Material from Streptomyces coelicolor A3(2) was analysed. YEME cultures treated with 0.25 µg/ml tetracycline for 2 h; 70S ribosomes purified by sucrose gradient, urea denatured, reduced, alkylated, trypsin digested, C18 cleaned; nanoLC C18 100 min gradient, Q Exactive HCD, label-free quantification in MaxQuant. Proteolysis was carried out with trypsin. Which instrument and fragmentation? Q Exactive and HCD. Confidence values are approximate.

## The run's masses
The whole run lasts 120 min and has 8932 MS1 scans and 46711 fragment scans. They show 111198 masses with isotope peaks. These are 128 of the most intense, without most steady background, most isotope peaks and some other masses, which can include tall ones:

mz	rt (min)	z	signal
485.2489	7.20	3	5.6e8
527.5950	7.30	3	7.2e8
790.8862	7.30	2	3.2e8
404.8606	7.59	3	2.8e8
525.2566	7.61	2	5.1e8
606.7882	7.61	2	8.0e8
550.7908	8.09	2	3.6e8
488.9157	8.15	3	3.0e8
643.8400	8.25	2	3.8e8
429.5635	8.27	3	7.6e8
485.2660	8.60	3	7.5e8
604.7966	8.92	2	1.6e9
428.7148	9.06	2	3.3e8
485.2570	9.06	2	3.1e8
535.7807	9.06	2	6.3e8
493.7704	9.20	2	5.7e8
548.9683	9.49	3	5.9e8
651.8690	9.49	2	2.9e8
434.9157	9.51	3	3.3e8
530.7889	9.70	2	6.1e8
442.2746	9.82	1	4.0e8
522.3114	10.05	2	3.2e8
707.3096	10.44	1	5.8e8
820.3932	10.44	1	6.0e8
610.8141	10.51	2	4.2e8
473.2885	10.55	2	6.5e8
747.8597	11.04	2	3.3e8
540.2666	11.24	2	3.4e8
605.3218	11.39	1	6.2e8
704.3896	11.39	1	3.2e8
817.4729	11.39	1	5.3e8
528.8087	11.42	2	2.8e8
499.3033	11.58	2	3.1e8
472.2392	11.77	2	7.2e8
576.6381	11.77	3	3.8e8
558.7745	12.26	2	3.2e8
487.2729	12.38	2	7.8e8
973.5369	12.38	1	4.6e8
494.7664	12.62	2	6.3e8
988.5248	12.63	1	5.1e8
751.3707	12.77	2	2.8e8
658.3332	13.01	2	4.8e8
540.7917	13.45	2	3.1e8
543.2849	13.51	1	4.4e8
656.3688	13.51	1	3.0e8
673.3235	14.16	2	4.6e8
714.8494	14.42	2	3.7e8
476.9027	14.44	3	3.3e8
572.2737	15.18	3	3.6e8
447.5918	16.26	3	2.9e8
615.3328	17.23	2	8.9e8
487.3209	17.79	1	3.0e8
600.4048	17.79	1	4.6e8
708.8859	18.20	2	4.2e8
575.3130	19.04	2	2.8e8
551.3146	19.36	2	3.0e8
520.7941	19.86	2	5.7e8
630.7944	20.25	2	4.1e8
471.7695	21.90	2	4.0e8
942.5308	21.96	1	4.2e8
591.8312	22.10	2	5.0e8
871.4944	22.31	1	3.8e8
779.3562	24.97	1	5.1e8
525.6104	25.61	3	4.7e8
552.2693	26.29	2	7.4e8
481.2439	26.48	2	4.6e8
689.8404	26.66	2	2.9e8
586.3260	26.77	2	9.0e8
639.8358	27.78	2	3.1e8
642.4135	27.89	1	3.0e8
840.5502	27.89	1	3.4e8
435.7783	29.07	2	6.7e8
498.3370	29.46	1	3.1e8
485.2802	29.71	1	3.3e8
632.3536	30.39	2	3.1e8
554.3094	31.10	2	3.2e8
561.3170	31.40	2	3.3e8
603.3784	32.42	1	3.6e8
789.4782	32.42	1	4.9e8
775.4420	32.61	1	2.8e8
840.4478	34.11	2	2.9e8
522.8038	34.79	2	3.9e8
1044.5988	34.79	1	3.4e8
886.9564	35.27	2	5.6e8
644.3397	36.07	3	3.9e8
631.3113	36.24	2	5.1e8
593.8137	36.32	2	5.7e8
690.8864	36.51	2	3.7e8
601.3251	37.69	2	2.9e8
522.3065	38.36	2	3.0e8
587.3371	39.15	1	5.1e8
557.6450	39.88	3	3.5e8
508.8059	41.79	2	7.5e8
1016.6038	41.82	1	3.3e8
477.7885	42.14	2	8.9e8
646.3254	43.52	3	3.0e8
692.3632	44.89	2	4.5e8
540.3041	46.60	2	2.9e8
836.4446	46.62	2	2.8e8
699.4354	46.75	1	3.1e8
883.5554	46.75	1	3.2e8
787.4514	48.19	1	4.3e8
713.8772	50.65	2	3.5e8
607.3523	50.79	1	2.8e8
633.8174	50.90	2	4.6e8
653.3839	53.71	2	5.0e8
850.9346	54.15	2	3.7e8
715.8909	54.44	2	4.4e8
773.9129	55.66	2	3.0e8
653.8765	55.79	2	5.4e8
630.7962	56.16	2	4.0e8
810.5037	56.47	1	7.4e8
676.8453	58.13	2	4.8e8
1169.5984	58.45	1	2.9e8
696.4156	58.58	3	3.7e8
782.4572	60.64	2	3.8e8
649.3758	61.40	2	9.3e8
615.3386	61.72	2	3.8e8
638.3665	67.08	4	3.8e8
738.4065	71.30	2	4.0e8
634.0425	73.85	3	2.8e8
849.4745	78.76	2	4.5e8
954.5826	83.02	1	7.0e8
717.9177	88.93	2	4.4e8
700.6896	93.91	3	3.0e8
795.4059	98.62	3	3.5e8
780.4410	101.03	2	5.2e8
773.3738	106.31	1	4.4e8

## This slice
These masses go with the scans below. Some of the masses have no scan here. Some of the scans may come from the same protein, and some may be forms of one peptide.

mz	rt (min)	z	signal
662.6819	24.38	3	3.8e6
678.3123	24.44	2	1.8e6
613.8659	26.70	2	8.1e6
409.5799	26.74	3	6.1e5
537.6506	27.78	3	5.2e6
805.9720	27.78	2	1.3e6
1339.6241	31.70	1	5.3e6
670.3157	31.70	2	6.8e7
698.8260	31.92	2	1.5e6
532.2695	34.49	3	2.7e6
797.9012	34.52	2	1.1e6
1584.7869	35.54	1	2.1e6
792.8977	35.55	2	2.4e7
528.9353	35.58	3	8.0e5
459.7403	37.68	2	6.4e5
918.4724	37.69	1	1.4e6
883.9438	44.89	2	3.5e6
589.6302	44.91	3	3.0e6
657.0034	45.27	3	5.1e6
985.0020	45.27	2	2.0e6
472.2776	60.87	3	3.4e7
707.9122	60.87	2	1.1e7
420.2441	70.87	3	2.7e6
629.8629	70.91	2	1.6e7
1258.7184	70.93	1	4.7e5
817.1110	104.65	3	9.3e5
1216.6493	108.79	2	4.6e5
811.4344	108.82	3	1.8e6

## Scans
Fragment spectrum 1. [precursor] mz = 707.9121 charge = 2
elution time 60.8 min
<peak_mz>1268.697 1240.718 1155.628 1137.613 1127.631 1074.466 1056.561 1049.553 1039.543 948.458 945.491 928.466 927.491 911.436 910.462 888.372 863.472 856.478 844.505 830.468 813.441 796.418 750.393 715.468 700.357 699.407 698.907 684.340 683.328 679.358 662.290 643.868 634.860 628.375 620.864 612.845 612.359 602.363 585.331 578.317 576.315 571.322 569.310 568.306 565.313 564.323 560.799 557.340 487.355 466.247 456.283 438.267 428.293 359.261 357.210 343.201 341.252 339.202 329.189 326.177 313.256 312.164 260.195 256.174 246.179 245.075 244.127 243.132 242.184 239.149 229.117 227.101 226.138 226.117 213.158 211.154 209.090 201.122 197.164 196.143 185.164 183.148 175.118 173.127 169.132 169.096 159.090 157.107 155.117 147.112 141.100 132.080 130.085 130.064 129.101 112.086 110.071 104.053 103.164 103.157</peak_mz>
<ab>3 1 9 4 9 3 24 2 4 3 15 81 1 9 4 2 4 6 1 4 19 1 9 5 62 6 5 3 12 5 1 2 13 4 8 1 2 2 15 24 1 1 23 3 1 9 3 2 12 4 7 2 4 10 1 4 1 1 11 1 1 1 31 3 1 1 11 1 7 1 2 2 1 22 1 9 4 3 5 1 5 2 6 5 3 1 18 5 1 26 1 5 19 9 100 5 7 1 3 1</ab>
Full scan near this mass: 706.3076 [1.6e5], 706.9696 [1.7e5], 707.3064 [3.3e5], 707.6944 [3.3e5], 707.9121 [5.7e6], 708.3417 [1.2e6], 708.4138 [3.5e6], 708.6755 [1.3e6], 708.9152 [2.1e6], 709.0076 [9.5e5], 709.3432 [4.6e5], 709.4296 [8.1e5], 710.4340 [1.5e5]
Fragment annotation: y1 147.112, y2 260.195, y3 359.261, y4 487.355, y6 715.468, b2 256.174, b5 585.331, b6 700.357, b7 813.441, b8 928.466, b9 1056.561, b10 1155.628, b10(2+) 578.317, b11(2+) 634.860, y1-H2O 129.101, y1-NH3 130.085, y2-H2O 242.184, y3-H2O 341.252, y10-H2O(2+) 571.322, b2-NH3 239.149, b3-NH3 326.177, b5-NH3 568.306, b6-NH3 683.328, b7-NH3 796.418, b8-H2O 910.462, b8-NH3 911.436, b9-NH3 1039.543, b10-H2O 1137.613, b10-H2O(2+) 569.310, a5 557.340, a10 1127.631, p-H2O(2+) 698.907, internal-SL-CO 173.127, internal-VL-CO 185.164, internal-SL 201.122, internal-VL 213.158, internal-DL 229.117, internal-LE 243.132, internal-DK 244.127, internal-ED 245.075, internal-LDK 357.210, imm(R-NH3) 112.086, p-H2O(2+) 13C 699.407
Peptide call: RVSLEDLDKVLK (prob. 0.99)
Source protein: Translation initiation factor IF-2 (infB, Q8CJQ8)

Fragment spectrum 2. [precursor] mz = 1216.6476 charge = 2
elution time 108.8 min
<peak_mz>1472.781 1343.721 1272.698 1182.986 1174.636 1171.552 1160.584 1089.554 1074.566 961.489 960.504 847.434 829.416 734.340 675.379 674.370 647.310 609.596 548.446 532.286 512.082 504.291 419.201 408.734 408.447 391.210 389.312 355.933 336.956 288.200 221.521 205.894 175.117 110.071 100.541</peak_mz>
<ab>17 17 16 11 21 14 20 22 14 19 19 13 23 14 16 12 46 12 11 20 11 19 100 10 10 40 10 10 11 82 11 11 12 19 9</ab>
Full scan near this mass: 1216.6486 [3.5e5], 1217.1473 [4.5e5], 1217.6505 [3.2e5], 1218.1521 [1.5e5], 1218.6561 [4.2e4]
Fragment annotation: y1 175.117, y2 288.200, y6 674.370, y9 961.489, y10 1074.566, y12 1272.698, y13 1343.721, y14 1472.781, b4 419.201, b5 532.286, b6 647.310, b7 734.340, b8 847.434, b9 960.504, b10 1089.554, b11 1160.584, b8-H2O 829.416, a5 504.291, imm(H) 110.071
Peptide call: [Gln->pyro-Glu]-QGLHIDSLLEAVVLTADASLDLR (prob. 0.99)
Source protein: Translation initiation factor IF-2 (infB, Q8CJQ8)

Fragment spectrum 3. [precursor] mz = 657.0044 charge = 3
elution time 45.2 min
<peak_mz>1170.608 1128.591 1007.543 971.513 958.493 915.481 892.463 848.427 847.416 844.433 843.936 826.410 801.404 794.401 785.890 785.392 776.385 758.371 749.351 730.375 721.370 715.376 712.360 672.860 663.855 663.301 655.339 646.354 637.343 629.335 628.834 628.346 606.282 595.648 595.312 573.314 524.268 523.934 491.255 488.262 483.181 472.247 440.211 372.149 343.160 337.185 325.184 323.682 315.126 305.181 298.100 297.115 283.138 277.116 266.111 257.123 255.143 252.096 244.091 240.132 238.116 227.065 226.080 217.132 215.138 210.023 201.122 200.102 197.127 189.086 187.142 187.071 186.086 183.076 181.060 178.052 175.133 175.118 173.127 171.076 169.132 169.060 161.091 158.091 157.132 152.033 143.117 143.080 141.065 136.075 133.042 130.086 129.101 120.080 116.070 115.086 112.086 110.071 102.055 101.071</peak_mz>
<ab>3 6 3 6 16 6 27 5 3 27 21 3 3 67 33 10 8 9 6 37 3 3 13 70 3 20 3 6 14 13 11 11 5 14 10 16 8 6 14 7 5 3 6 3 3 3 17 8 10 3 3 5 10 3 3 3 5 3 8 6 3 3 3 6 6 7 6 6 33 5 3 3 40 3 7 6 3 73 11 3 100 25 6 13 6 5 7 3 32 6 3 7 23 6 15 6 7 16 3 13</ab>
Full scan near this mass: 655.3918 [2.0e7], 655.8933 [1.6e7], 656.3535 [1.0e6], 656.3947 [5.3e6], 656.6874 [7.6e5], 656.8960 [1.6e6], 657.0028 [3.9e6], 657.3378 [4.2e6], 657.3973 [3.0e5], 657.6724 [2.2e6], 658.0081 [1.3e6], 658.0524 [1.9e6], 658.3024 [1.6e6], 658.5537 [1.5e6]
Fragment annotation: y1 175.118, y5 646.354, y5(2+) 323.682, y8(2+) 488.262, y10(2+) 573.314, y11(2+) 637.343, y12(2+) 672.860, y13(2+) 730.375, y14(2+) 794.401, y15(2+) 843.936, y16(2+) 892.463, y16(3+) 595.312, b2 186.086, b3 283.138, y5-H2O 628.346, y5-NH3 629.335, y6-NH3 758.371, y8-NH3 958.493, y10-NH3 1128.591, y11-NH3(2+) 628.834, y12-H2O(2+) 663.855, y13-H2O(2+) 721.370, y14-H2O(2+) 785.392, y14-NH3(2+) 785.890, b2-NH3 169.060, b3-NH3 266.111, a2 158.091, a3 255.143, internal-PV-CO 169.132, internal-IS-CO 173.127, internal-DA 187.071, internal-PV 197.127, internal-AQ 200.102, internal-IS 201.122, internal-QD 244.091, internal-AQG 257.123, internal-QDA 315.126, internal-PVQ 325.184, internal-VQD 343.160, internal-DAQG 372.149, internal-PVQD 440.211, internal-SRLD 472.247, imm(Q) 101.071, imm(E) 102.055, imm(R-NH3) 112.086, y16(3+) 13C 595.648, y15(2+) 13C 844.433
Peptide call: ANPVQDAQGISIESRLDR (prob. 0.99)
Source protein: Translation initiation factor IF-2 (infB, Q8CJQ8)

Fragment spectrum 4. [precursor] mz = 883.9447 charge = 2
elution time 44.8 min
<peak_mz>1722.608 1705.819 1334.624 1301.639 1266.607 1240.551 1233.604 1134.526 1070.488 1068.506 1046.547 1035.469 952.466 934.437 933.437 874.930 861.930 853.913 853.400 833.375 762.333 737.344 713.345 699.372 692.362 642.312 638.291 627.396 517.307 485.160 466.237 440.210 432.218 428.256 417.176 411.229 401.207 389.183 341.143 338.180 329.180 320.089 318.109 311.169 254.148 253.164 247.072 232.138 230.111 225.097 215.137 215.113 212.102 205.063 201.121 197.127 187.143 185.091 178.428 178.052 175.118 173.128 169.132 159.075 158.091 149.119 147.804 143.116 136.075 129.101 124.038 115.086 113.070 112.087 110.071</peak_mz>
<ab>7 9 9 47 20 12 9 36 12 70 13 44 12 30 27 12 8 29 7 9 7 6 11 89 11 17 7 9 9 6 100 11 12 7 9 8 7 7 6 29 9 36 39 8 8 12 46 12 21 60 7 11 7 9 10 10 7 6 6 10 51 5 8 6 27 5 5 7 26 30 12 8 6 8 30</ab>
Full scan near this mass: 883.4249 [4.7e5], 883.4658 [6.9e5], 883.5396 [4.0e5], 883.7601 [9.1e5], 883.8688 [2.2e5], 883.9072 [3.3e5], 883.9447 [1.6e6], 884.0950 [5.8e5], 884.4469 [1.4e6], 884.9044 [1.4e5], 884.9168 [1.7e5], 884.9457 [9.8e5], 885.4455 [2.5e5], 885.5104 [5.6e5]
Fragment annotation: y1 175.118, y2 232.138, y4 466.237, y7 737.344, y10 1068.506, y12 1240.551, b2 159.075, b4 428.256, b7 699.372, b13 1301.639, y1-NH3 158.091, y2-NH3 215.113, b3-H2O 254.148, b4-NH3 411.229, b13-H2O(2+) 642.312, p-H2O(2+) 874.930, imm(R-NH3) 112.087, imm(Y) 136.075
Peptide call: GTLRVGDTMVVGDAYGR (prob. 0.99)
Source protein: Translation initiation factor IF-2 (infB, Q8CJQ8)

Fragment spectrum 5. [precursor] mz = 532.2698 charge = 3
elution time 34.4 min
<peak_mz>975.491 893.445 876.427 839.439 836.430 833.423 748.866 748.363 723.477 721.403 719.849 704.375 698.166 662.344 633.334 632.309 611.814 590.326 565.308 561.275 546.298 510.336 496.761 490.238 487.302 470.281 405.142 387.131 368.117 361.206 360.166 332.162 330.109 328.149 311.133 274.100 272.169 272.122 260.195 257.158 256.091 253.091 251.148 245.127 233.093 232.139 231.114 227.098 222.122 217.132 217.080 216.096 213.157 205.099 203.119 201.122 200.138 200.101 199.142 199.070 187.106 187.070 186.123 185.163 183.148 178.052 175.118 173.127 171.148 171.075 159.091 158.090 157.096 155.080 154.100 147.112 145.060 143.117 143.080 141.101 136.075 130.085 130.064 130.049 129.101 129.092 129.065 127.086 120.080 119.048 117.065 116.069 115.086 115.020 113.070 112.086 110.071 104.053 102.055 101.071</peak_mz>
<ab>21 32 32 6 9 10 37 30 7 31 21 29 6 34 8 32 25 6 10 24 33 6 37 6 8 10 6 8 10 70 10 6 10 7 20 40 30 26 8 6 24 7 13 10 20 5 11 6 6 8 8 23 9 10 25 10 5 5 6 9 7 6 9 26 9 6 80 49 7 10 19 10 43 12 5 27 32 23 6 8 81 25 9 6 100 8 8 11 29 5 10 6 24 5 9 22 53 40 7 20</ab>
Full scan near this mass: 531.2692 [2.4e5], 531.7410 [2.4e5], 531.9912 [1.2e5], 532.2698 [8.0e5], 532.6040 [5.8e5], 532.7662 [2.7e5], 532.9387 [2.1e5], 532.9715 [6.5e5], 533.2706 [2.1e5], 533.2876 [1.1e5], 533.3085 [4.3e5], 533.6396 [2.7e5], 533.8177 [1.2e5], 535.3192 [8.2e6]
Fragment annotation: y1 175.118, y4 487.302, y6 721.403, y6(2+) 361.206, y7 836.430, y8 893.445, y9(2+) 496.761, y10(2+) 546.298, y11(2+) 611.814, y12(2+) 662.344, y13(2+) 719.849, y14(2+) 748.363, b2 157.096, b3 272.122, y1-NH3 158.090, y2-NH3 257.158, y4-NH3 470.281, y5-NH3 633.334, y6-NH3 704.375, y8-NH3 876.427, y9-NH3 975.491, a2 129.101, internal-VV-CO 171.148, internal-DA 187.070, internal-DT-H2O 199.070, internal-VV 199.142, internal-MV-CO 203.119, internal-TM-CO 205.099, internal-DT 217.080, internal-MV 231.114, internal-TM 233.093, internal-GDT-H2O 256.091, internal-GDT 274.100, internal-TMV 332.162, internal-GDTM 405.142, imm(M) 104.053, imm(R-NH3) 112.086, imm(Y) 136.075, y14(2+) 13C 748.866
Peptide call: VGDTMVVGDAYGRVR (prob. 0.99)
Source protein: Translation initiation factor IF-2 (infB, Q8CJQ8)

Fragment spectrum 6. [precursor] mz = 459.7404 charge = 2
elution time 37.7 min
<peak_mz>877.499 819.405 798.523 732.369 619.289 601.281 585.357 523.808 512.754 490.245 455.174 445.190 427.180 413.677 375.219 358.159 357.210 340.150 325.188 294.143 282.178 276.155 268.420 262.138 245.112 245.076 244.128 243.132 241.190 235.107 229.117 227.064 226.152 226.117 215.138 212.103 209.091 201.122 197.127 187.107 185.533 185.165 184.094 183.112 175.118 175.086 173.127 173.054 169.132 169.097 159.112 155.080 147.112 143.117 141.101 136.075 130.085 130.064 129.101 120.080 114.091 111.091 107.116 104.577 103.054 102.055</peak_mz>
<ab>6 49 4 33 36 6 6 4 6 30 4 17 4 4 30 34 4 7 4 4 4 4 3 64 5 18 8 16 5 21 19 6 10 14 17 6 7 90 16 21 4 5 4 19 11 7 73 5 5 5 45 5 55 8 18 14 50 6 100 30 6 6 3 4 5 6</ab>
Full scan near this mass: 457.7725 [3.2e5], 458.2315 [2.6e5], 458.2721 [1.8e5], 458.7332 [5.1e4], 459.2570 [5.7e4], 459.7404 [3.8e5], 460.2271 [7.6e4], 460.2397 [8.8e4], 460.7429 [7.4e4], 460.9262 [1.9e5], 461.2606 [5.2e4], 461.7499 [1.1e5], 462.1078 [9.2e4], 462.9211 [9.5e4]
Fragment annotation: y1 147.112, y2 262.138, y3 375.219, y4 490.245, y5 619.289, y6 732.369, y7 819.405, b2 187.107, y1-H2O 129.101, y1-NH3 130.085, y2-H2O 244.128, y2-NH3 245.112, y3-H2O 357.210, y5-H2O 601.281, b2-H2O 169.097, b3-H2O 282.178, a2 159.112, internal-LED-H2O 340.150, internal-LED 358.159, internal-SLED 445.190, imm(E) 102.055
Peptide call: VSLEDLDK (prob. 0.99)
Source protein: Translation initiation factor IF-2 (infB, Q8CJQ8)

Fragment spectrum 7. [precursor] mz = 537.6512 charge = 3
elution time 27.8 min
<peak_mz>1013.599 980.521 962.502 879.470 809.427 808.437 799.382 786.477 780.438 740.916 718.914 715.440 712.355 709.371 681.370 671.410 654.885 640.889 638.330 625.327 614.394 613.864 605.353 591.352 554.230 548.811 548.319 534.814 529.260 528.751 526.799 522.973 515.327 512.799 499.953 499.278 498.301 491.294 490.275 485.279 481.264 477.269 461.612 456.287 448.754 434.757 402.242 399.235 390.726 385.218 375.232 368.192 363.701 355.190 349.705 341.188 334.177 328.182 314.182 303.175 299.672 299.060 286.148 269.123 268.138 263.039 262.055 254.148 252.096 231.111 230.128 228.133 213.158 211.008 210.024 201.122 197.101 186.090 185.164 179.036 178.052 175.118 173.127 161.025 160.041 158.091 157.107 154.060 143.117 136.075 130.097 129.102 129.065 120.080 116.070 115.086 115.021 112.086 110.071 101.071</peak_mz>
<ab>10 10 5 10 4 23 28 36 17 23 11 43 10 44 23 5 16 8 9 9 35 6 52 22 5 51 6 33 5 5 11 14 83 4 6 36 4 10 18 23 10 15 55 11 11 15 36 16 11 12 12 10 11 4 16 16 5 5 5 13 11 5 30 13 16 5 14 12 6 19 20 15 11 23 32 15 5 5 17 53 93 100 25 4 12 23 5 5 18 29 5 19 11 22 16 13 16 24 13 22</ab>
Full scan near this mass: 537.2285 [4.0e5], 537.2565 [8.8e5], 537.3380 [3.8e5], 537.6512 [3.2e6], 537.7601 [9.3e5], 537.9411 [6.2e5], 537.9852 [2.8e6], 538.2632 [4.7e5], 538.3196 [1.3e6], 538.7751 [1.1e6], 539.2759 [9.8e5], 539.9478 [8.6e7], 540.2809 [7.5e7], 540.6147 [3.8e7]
Fragment annotation: y1 175.118, y2 303.175, y3 402.242, y4 515.327, y5 614.394, y6 715.440, y7 786.477, y10 1013.599, y12(2+) 613.864, y13(3+) 461.612, y14(3+) 499.953, b3 385.218, b5(2+) 299.672, b6(2+) 328.182, b7(2+) 363.701, b9(2+) 448.754, b10(2+) 499.278, b11(2+) 548.811, b12(2+) 605.353, b13(2+) 654.885, b14(2+) 718.914, y1-H2O 157.107, y1-NH3 158.091, y2-NH3 286.148, y4-NH3 498.301, y14-NH3(2+) 740.916, b3-NH3 368.192, b6-NH3 638.330, b7-NH3 709.371, b7-NH3(2+) 355.190, b8-NH3 808.437, b9-NH3 879.470, b10-NH3 980.521, b10-H2O(2+) 490.275, a2 201.122, internal-GA 129.065, internal-VL-CO 185.164, internal-VL 213.158, internal-VQ 228.133, imm(Q) 101.071, imm(R-NH3) 112.086
Peptide call: LDRGRGAVATVLVQR (prob. 0.99)
Source protein: Translation initiation factor IF-2 (infB, Q8CJQ8)

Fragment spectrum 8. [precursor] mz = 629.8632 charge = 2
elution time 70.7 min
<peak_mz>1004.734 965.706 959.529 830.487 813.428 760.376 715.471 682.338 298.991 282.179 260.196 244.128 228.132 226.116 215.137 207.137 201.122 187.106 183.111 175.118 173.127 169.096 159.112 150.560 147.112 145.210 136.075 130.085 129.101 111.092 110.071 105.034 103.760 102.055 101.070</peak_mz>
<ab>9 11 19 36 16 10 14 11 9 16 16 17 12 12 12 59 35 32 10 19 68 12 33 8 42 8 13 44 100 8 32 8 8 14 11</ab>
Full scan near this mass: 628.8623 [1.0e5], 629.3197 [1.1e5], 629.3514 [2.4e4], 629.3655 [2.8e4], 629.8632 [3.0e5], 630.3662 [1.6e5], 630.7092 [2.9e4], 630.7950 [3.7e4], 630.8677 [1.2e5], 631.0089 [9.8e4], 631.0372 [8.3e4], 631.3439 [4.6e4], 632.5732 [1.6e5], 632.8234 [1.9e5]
Relative to scan 1, the neutral mass is about 156.10 Da lighter. The peaks in common include that scan's y1, y2 and y6.
Fragment annotation: y1 147.112, y2 260.196, y6 715.471, y7 830.487, y8 959.529, b2 187.106, y1-H2O 129.101, y1-NH3 130.085, b2-H2O 169.096, b3-H2O 282.179, a2 159.112, imm(E) 102.055
Peptide call: VSLEDLDKVLK (prob. 0.99)
Source protein: Translation initiation factor IF-2 (infB, Q8CJQ8)

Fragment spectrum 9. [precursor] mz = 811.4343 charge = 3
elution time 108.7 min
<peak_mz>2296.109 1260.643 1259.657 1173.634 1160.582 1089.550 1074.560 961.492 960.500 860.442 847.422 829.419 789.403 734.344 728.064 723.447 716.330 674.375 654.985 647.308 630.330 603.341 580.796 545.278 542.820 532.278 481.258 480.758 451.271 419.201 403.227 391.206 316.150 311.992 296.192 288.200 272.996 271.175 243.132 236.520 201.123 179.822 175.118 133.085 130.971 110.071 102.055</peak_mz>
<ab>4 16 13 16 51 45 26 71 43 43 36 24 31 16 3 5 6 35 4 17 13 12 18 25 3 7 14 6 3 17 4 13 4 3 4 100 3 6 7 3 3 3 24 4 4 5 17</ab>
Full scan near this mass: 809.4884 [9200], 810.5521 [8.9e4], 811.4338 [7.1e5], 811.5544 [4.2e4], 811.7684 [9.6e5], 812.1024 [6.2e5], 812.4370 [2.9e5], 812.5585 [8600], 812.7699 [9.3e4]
The same neutral mass as scan 2, at another charge and at about the same time. Recurring here: that scan's b9, b10, b11, y1, y2, y6, y9 and y10.
Fragment annotation: y1 175.118, y2 288.200, y3 403.227, y5 603.341, y6 674.375, y7 789.403, y8 860.442, y9 961.492, y10 1074.560, y11 1173.634, b4 419.201, b5 532.278, b6 647.308, b7 734.344, b8 847.422, b9 960.500, b9(2+) 480.758, b10 1089.550, b10(2+) 545.278, b11 1160.582, b11(2+) 580.796, b12 1259.657, b12(2+) 630.330, y2-NH3 271.175, b7-H2O 716.330, b8-H2O 829.419, a4 391.206, internal-SL 201.123, internal-LE 243.132, internal-IDS 316.150, imm(E) 102.055, imm(H) 110.071
Peptide call: [Gln->pyro-Glu]-QGLHIDSLLEAVVLTADASLDLR (prob. 0.99)
Source protein: Translation initiation factor IF-2 (infB, Q8CJQ8)

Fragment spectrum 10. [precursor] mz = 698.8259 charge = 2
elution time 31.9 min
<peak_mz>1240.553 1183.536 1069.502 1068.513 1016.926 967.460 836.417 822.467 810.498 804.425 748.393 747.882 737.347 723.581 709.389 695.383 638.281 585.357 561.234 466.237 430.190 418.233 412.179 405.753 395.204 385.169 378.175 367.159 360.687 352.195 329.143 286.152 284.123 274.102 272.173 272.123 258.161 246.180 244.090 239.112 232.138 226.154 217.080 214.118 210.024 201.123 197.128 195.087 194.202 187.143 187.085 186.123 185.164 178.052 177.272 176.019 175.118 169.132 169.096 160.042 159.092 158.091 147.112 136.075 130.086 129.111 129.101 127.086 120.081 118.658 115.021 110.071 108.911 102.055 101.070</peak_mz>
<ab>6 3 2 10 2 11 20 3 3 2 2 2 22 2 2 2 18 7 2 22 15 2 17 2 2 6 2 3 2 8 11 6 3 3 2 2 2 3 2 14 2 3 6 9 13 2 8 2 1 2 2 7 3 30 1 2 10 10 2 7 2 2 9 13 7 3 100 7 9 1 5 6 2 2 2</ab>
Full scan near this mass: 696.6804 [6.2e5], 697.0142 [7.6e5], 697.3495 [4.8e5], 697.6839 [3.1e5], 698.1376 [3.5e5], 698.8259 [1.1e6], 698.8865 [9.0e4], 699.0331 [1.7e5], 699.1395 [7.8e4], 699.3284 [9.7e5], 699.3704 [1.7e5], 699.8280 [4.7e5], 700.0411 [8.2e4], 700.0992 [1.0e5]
Against scan 4, this peptide measures about 370.24 Da lighter. Recurring here: that scan's y1, y2, y4, y7, y10 and y12. Moved by the same mass: scan 4's b7 to 329.143 (b3 here).
Fragment annotation: y1 175.118, y2 232.138, y3 395.204, y4 466.237, y6 638.281, y7 737.347, y8 836.417, y9 967.460, y10 1068.513, y11 1183.536, y12 1240.553, b2 214.118, b3 329.143, b4 430.190, b5 561.234, y1-NH3 158.091, y3-NH3 378.175, b4-H2O 412.179, a1 129.101, a2 186.123, internal-DT 217.080, internal-GDA 244.090, internal-VGD 272.123, internal-GDT 274.102, imm(R) 129.111, imm(Y) 136.075
Peptide call: [Carbamidomethyl]-VGDTMVVGDAYGR (prob. 0.90)
Source protein: Translation initiation factor IF-2 (infB, Q8CJQ8)

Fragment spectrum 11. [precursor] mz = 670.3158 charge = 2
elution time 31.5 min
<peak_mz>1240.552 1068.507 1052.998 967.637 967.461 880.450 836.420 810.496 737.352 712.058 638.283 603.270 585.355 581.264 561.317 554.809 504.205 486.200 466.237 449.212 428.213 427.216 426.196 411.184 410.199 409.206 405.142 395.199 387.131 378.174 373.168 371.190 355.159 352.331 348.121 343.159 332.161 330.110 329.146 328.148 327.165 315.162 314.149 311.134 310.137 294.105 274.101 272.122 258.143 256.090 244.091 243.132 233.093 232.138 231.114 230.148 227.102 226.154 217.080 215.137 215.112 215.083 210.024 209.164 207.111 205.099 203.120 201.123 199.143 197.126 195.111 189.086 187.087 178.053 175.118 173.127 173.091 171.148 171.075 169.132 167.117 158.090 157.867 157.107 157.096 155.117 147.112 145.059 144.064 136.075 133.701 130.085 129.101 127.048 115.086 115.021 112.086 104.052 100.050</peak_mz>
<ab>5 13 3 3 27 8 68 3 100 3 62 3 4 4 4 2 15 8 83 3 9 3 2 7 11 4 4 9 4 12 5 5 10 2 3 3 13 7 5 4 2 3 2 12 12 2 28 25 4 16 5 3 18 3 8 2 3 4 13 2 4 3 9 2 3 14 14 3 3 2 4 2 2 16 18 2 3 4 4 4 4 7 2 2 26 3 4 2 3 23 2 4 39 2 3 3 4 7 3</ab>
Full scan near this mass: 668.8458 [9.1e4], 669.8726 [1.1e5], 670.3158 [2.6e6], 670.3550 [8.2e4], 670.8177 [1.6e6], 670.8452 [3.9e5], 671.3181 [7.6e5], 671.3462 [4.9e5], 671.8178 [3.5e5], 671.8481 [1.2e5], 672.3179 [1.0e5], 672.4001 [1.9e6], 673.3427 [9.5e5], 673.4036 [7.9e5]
Compared with scan 10, the neutral mass is about 57.02 Da lighter. Recurring here: that scan's y3, y4, y6, y7, y8, y9, y10 and y12. Moved by the same mass: scan 10's b2 to 157.096, b3 to 272.122, b4 to 373.168, b5 to 504.205.
Fragment annotation: y1 175.118, y2 232.138, y3 395.199, y4 466.237, y5 581.264, y6 638.283, y7 737.352, y8 836.420, y9 967.461, y10 1068.507, y12 1240.552, b2 157.096, b3 272.122, b4 373.168, b5 504.205, b6 603.270, y1-H2O 157.107, y1-NH3 158.090, y2-NH3 215.112, y3-NH3 378.174, y4-NH3 449.212, y6-NH3(2+) 311.134, y8-NH3(2+) 410.199, b4-H2O 355.159, b5-H2O 486.200, a2 129.101, internal-VV-CO 171.148, internal-DT-CO 189.086, internal-VV 199.143, internal-MV-CO 203.120, internal-TM-CO 205.099, internal-TM-H2O 215.083, internal-DT 217.080, internal-MV 231.114, internal-TM 233.093, internal-GDA 244.091, internal-GDT-H2O 256.090, internal-GDT 274.101, internal-TMV-H2O 314.149, internal-DTM-H2O 330.110, internal-TMV 332.161, internal-VGDA 343.159, internal-DTM 348.121, internal-VVGD 371.190, internal-GDTM 405.142, imm(M) 104.052, imm(R-NH3) 112.086, imm(Y) 136.075
Peptide call: VGDTMVVGDAYGR (prob. 0.99)
Source protein: Translation initiation factor IF-2 (infB, Q8CJQ8)

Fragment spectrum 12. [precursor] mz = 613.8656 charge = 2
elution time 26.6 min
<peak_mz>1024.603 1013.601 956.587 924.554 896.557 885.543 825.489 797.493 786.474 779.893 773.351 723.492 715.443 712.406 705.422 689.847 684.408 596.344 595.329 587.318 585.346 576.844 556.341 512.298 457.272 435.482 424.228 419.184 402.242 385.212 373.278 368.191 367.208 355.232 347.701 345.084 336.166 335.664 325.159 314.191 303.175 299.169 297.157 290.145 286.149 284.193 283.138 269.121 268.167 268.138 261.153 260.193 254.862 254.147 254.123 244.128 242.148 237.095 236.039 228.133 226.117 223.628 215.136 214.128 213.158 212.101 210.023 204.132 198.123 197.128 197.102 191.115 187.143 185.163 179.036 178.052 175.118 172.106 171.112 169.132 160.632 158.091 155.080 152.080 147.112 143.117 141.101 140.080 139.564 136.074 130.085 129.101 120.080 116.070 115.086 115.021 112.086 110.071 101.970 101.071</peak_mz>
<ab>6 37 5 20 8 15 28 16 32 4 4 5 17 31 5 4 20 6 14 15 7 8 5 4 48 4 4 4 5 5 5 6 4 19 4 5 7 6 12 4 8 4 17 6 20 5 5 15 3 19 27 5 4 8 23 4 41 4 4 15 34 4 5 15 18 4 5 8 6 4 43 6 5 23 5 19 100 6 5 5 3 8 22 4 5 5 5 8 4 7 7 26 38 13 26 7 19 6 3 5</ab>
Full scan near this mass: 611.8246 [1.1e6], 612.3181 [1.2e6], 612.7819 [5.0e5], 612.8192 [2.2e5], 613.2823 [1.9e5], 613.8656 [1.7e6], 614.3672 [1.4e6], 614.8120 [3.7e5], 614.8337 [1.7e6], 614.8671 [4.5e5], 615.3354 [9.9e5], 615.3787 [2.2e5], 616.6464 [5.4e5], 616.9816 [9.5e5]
Against scan 7, the neutral mass is about 384.22 Da lighter. Shared peaks include scan 7's y1, y2, y3, y6, y7 and y10.
Fragment annotation: y1 175.118, y2 303.175, y3 402.242, y6 715.443, y7 786.474, y8 885.543, y9 956.587, y10 1013.601, b2 214.128, b6 512.298, b8 712.406, b9 825.489, b10 924.554, y1-NH3 158.091, y2-NH3 286.149, y3-NH3 385.212, y11-NH3(2+) 576.844, b2-NH3 197.102, b3-NH3 254.123, b4-NH3 325.159, b5-NH3 424.228, b7-H2O 595.329, b8-H2O(2+) 347.701, a8 684.408, a9 797.493, a10 896.557, internal-GAV 228.133, internal-AVA 242.148, internal-GAVA 299.169, imm(Q) 101.071, imm(R-NH3) 112.086
Peptide call: GRGAVATVLVQR (prob. 0.99)
Source protein: Translation initiation factor IF-2 (infB, Q8CJQ8)

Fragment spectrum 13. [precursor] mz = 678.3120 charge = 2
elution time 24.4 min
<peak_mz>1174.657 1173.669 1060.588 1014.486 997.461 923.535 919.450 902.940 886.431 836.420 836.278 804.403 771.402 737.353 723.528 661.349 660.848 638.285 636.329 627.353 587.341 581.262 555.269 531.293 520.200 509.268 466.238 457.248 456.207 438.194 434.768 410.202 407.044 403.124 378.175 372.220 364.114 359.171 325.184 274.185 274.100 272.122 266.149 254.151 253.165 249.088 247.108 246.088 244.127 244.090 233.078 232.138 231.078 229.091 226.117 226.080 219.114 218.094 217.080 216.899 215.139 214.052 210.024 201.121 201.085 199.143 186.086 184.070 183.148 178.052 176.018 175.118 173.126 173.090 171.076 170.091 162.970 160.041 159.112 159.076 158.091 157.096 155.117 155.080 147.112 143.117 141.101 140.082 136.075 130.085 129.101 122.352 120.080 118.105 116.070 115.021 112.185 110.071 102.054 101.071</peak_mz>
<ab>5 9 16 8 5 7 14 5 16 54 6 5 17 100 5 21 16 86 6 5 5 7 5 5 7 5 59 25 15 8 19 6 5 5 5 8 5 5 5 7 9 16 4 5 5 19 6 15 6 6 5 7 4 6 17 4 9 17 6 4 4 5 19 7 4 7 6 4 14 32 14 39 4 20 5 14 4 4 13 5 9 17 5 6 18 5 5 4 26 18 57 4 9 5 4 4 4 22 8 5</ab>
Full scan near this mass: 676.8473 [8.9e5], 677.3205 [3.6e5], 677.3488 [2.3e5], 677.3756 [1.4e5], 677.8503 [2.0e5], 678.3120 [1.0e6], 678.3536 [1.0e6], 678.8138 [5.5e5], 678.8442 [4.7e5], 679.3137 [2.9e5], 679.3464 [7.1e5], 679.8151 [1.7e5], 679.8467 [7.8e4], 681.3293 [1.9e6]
Compared with scan 11, this peptide measures about 15.99 Da heavier. Recurring here: that scan's b3, y1, y2, y4, y5, y6, y7 and y8. Moved by the same mass: that scan's b5 to 520.200.
Fragment annotation: y1 175.118, y2 232.138, y4 466.238, y5 581.262, y6 638.285, y7 737.353, y8 836.420, b2 157.096, b3 272.122, b5 520.200, y1-NH3 158.091, y3-NH3 378.175, y8-NH3(2+) 410.202, y9-CH4SO 919.450, b5-CH4SO 456.207, b6-CH4SO 555.269, a2 129.101, a3 244.127, internal-VV 199.143, internal-DT 217.080, internal-M[Oxidation]V-CO 219.114, internal-TM[Oxidation]-H2O 231.078, internal-GDA 244.090, internal-M[Oxidation]V 247.108, internal-TM[Oxidation] 249.088, internal-GDT 274.100, internal-DTM[Oxidation] 364.114, imm(Y) 136.075
Peptide call: VGDTM[Oxidation]VVGDAYGR (prob. 0.99)
Source protein: Translation initiation factor IF-2 (infB, Q8CJQ8)

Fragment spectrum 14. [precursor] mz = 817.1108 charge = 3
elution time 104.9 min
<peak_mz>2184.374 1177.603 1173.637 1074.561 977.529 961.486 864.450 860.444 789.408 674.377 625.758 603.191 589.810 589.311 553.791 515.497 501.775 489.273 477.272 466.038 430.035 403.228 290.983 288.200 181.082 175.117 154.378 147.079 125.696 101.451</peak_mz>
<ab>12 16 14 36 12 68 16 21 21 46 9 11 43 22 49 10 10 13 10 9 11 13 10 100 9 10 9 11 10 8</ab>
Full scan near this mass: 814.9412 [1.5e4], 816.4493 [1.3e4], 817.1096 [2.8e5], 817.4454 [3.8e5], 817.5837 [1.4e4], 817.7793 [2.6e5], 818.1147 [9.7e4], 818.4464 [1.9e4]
Compared with scan 9, this peptide measures about 17.03 Da heavier. The peaks in common include that scan's y2, y3, y6, y7, y8, y9, y10 and y11. Shifted by that mass, divided by the ion's charge: that scan's b8 to 864.450, b9 to 977.529, b9(2+) to 489.273, b10(2+) to 553.791, b11 to 1177.603.
Fragment annotation: y1 175.117, y2 288.200, y3 403.228, y6 674.377, y7 789.408, y8 860.444, y9 961.486, y10 1074.561, y11 1173.637, b8 864.450, b9 977.529, b9(2+) 489.273, b10(2+) 553.791, b11 1177.603, b11(2+) 589.311
Peptide call: QGLHIDSLLEAVVLTADASLDLR (prob. 0.99)
Source protein: Translation initiation factor IF-2 (infB, Q8CJQ8)

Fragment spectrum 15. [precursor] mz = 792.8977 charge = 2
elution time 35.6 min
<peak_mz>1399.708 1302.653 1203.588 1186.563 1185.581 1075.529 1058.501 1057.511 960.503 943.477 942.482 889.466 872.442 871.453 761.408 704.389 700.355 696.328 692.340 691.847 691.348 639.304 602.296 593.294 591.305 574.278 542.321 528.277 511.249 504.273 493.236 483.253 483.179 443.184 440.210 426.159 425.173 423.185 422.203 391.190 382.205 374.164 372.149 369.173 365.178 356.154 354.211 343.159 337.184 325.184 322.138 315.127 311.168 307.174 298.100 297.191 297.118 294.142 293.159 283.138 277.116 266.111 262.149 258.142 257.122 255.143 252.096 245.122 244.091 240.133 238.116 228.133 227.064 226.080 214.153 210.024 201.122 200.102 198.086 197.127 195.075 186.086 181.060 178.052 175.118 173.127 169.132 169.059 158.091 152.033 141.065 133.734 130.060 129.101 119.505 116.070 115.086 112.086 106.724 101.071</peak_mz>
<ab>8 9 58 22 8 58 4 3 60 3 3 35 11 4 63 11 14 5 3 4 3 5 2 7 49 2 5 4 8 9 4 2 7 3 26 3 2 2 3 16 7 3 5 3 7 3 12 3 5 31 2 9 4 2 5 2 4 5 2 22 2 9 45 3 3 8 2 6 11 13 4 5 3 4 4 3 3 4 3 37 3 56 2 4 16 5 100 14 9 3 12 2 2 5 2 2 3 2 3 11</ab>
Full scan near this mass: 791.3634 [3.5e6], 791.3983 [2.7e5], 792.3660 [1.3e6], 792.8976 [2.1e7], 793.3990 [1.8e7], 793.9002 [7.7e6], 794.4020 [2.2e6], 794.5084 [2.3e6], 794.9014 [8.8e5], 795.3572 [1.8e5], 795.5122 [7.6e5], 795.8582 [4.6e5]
Compared with scan 3, this peptide measures about 384.21 Da lighter. The peaks in common include scan 3's b2, b3 and y1. Shifted by that mass, divided by the ion's charge: that scan's y5 to 262.149 (y2 here), y14(2+) to 602.296 (y11(2+) here), y16(2+) to 700.355 (y13(2+) here).
Fragment annotation: y1 175.118, y2 262.149, y3 391.190, y4 504.273, y5 591.305, y6 704.389, y7 761.408, y8 889.466, y9 960.503, y10 1075.529, y11 1203.588, y11(2+) 602.296, y12 1302.653, y13 1399.708, y13(2+) 700.355, b2 186.086, b3 283.138, b4 382.205, b7 696.328, y2-NH3 245.122, y3-NH3 374.164, y5-NH3 574.278, y8-H2O 871.453, y8-NH3 872.442, y9-NH3 943.477, y10-H2O 1057.511, y10-NH3 1058.501, y11-H2O 1185.581, y11-NH3 1186.563, y11-H2O(2+) 593.294, y13-H2O(2+) 691.348, y13-NH3(2+) 691.847, b2-NH3 169.059, b3-NH3 266.111, b4-NH3 365.178, b5-NH3 493.236, a2 158.091, a3 255.143, a4 354.211, internal-PV-CO 169.132, internal-IS-CO 173.127, internal-PV 197.127, internal-AQ 200.102, internal-IS 201.122, internal-VQ 228.133, internal-GIS-H2O 240.133, internal-QD 244.091, internal-AQG 257.122, internal-GIS 258.142, internal-NPV 311.168, internal-QDA 315.127, internal-PVQ 325.184, internal-VQD 343.159, internal-DAQG 372.149, internal-PVQD 440.210, internal-QDAQ 443.184, internal-PVQDA 511.249, internal-PVQDAQ 639.304, imm(Q) 101.071, imm(R-NH3) 112.086
Peptide call: ANPVQDAQGISIESR (prob. 0.99)
Source protein: Translation initiation factor IF-2 (infB, Q8CJQ8)

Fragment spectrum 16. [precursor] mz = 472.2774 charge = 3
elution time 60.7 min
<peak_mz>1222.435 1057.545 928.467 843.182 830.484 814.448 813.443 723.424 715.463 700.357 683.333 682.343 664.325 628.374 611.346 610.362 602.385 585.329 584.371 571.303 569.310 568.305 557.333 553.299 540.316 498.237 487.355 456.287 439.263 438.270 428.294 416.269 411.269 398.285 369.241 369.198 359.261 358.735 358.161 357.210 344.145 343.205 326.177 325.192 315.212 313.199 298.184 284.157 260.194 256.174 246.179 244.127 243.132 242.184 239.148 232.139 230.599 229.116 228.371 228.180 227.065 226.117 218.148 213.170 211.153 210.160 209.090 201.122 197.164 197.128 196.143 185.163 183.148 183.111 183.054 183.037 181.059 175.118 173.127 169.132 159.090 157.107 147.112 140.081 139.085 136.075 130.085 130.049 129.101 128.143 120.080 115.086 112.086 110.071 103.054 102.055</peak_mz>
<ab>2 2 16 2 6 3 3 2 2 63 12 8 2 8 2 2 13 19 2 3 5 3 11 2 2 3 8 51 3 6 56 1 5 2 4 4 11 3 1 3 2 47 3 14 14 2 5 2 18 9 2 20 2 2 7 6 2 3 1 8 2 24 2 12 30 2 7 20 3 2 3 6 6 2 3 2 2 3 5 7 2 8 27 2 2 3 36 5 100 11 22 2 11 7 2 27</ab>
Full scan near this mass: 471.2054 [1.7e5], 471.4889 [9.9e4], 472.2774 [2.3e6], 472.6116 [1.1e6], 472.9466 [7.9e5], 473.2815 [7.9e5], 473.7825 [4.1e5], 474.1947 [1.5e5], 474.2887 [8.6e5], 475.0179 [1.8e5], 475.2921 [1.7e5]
The same neutral mass as scan 1, in a different charge state and at about the same time. Recurring here: that scan's b6, b7, b8, y1, y2, y3, y4 and y6.
Fragment annotation: y1 147.112, y2 260.194, y3 359.261, y4 487.355, y5 602.385, y6 715.463, y7 830.484, b2 256.174, b3 343.205, b4 456.287, b5 585.329, b6 700.357, b7 813.443, b8 928.467, y1-H2O 129.101, y1-NH3 130.085, y2-H2O 242.184, y5-H2O 584.371, b2-NH3 239.148, b2-NH3(2+) 120.080, b3-H2O 325.192, b3-NH3 326.177, b4-NH3 439.263, b5-NH3 568.305, b6-H2O 682.343, b6-NH3 683.333, b10-H2O(2+) 569.310, a2 228.180, a3 315.212, a4 428.294, a5 557.333, internal-SL-CO 173.127, internal-SL-H2O 183.111, internal-SL 201.122, internal-DL 229.116, internal-LE 243.132, internal-DK 244.127, internal-LDK 357.210, imm(E) 102.055, imm(R-NH3) 112.086
Peptide call: RVSLEDLDKVLK (prob. 0.99)
Source protein: Translation initiation factor IF-2 (infB, Q8CJQ8)

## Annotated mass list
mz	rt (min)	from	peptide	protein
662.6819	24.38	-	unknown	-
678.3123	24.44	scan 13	VGDTM[Oxidation]VVGDAYGR	infB
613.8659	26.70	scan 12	GRGAVATVLVQR	infB
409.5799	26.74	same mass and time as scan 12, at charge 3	GRGAVATVLVQR	infB
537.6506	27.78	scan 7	LDRGRGAVATVLVQR	infB
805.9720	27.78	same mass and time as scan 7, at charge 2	LDRGRGAVATVLVQR	infB
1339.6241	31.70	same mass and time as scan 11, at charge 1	VGDTMVVGDAYGR	infB
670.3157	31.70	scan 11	VGDTMVVGDAYGR	infB
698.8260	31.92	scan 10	[Carbamidomethyl]-VGDTMVVGDAYGR	infB
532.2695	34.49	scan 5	VGDTMVVGDAYGRVR	infB
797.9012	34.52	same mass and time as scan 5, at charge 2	VGDTMVVGDAYGRVR	infB
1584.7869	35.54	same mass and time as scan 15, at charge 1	ANPVQDAQGISIESR	infB
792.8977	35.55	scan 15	ANPVQDAQGISIESR	infB
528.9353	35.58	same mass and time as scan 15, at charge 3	ANPVQDAQGISIESR	infB
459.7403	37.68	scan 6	VSLEDLDK	infB
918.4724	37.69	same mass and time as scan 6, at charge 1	VSLEDLDK	infB
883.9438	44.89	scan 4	GTLRVGDTMVVGDAYGR	infB
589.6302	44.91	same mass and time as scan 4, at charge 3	GTLRVGDTMVVGDAYGR	infB
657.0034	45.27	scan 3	ANPVQDAQGISIESRLDR	infB
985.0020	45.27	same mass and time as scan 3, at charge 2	ANPVQDAQGISIESRLDR	infB
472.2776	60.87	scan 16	RVSLEDLDKVLK	infB
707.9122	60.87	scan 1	RVSLEDLDKVLK	infB
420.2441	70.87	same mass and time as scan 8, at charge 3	VSLEDLDKVLK	infB
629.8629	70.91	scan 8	VSLEDLDKVLK	infB
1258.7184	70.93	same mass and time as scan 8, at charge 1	VSLEDLDKVLK	infB
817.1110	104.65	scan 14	QGLHIDSLLEAVVLTADASLDLR	infB
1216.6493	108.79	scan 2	[Gln->pyro-Glu]-QGLHIDSLLEAVVLTADASLDLR	infB
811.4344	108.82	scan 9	[Gln->pyro-Glu]-QGLHIDSLLEAVVLTADASLDLR	infB

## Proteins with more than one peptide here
- Scans 1, 2, 3, 4, 5, 6, 7, 8, 9, 10, 11, 12, 13, 14, 15 and 16: 11 peptides of Translation initiation factor IF-2 (infB, Q8CJQ8). These scans cover residues 678-749 and 814-825 of its 1033 residues.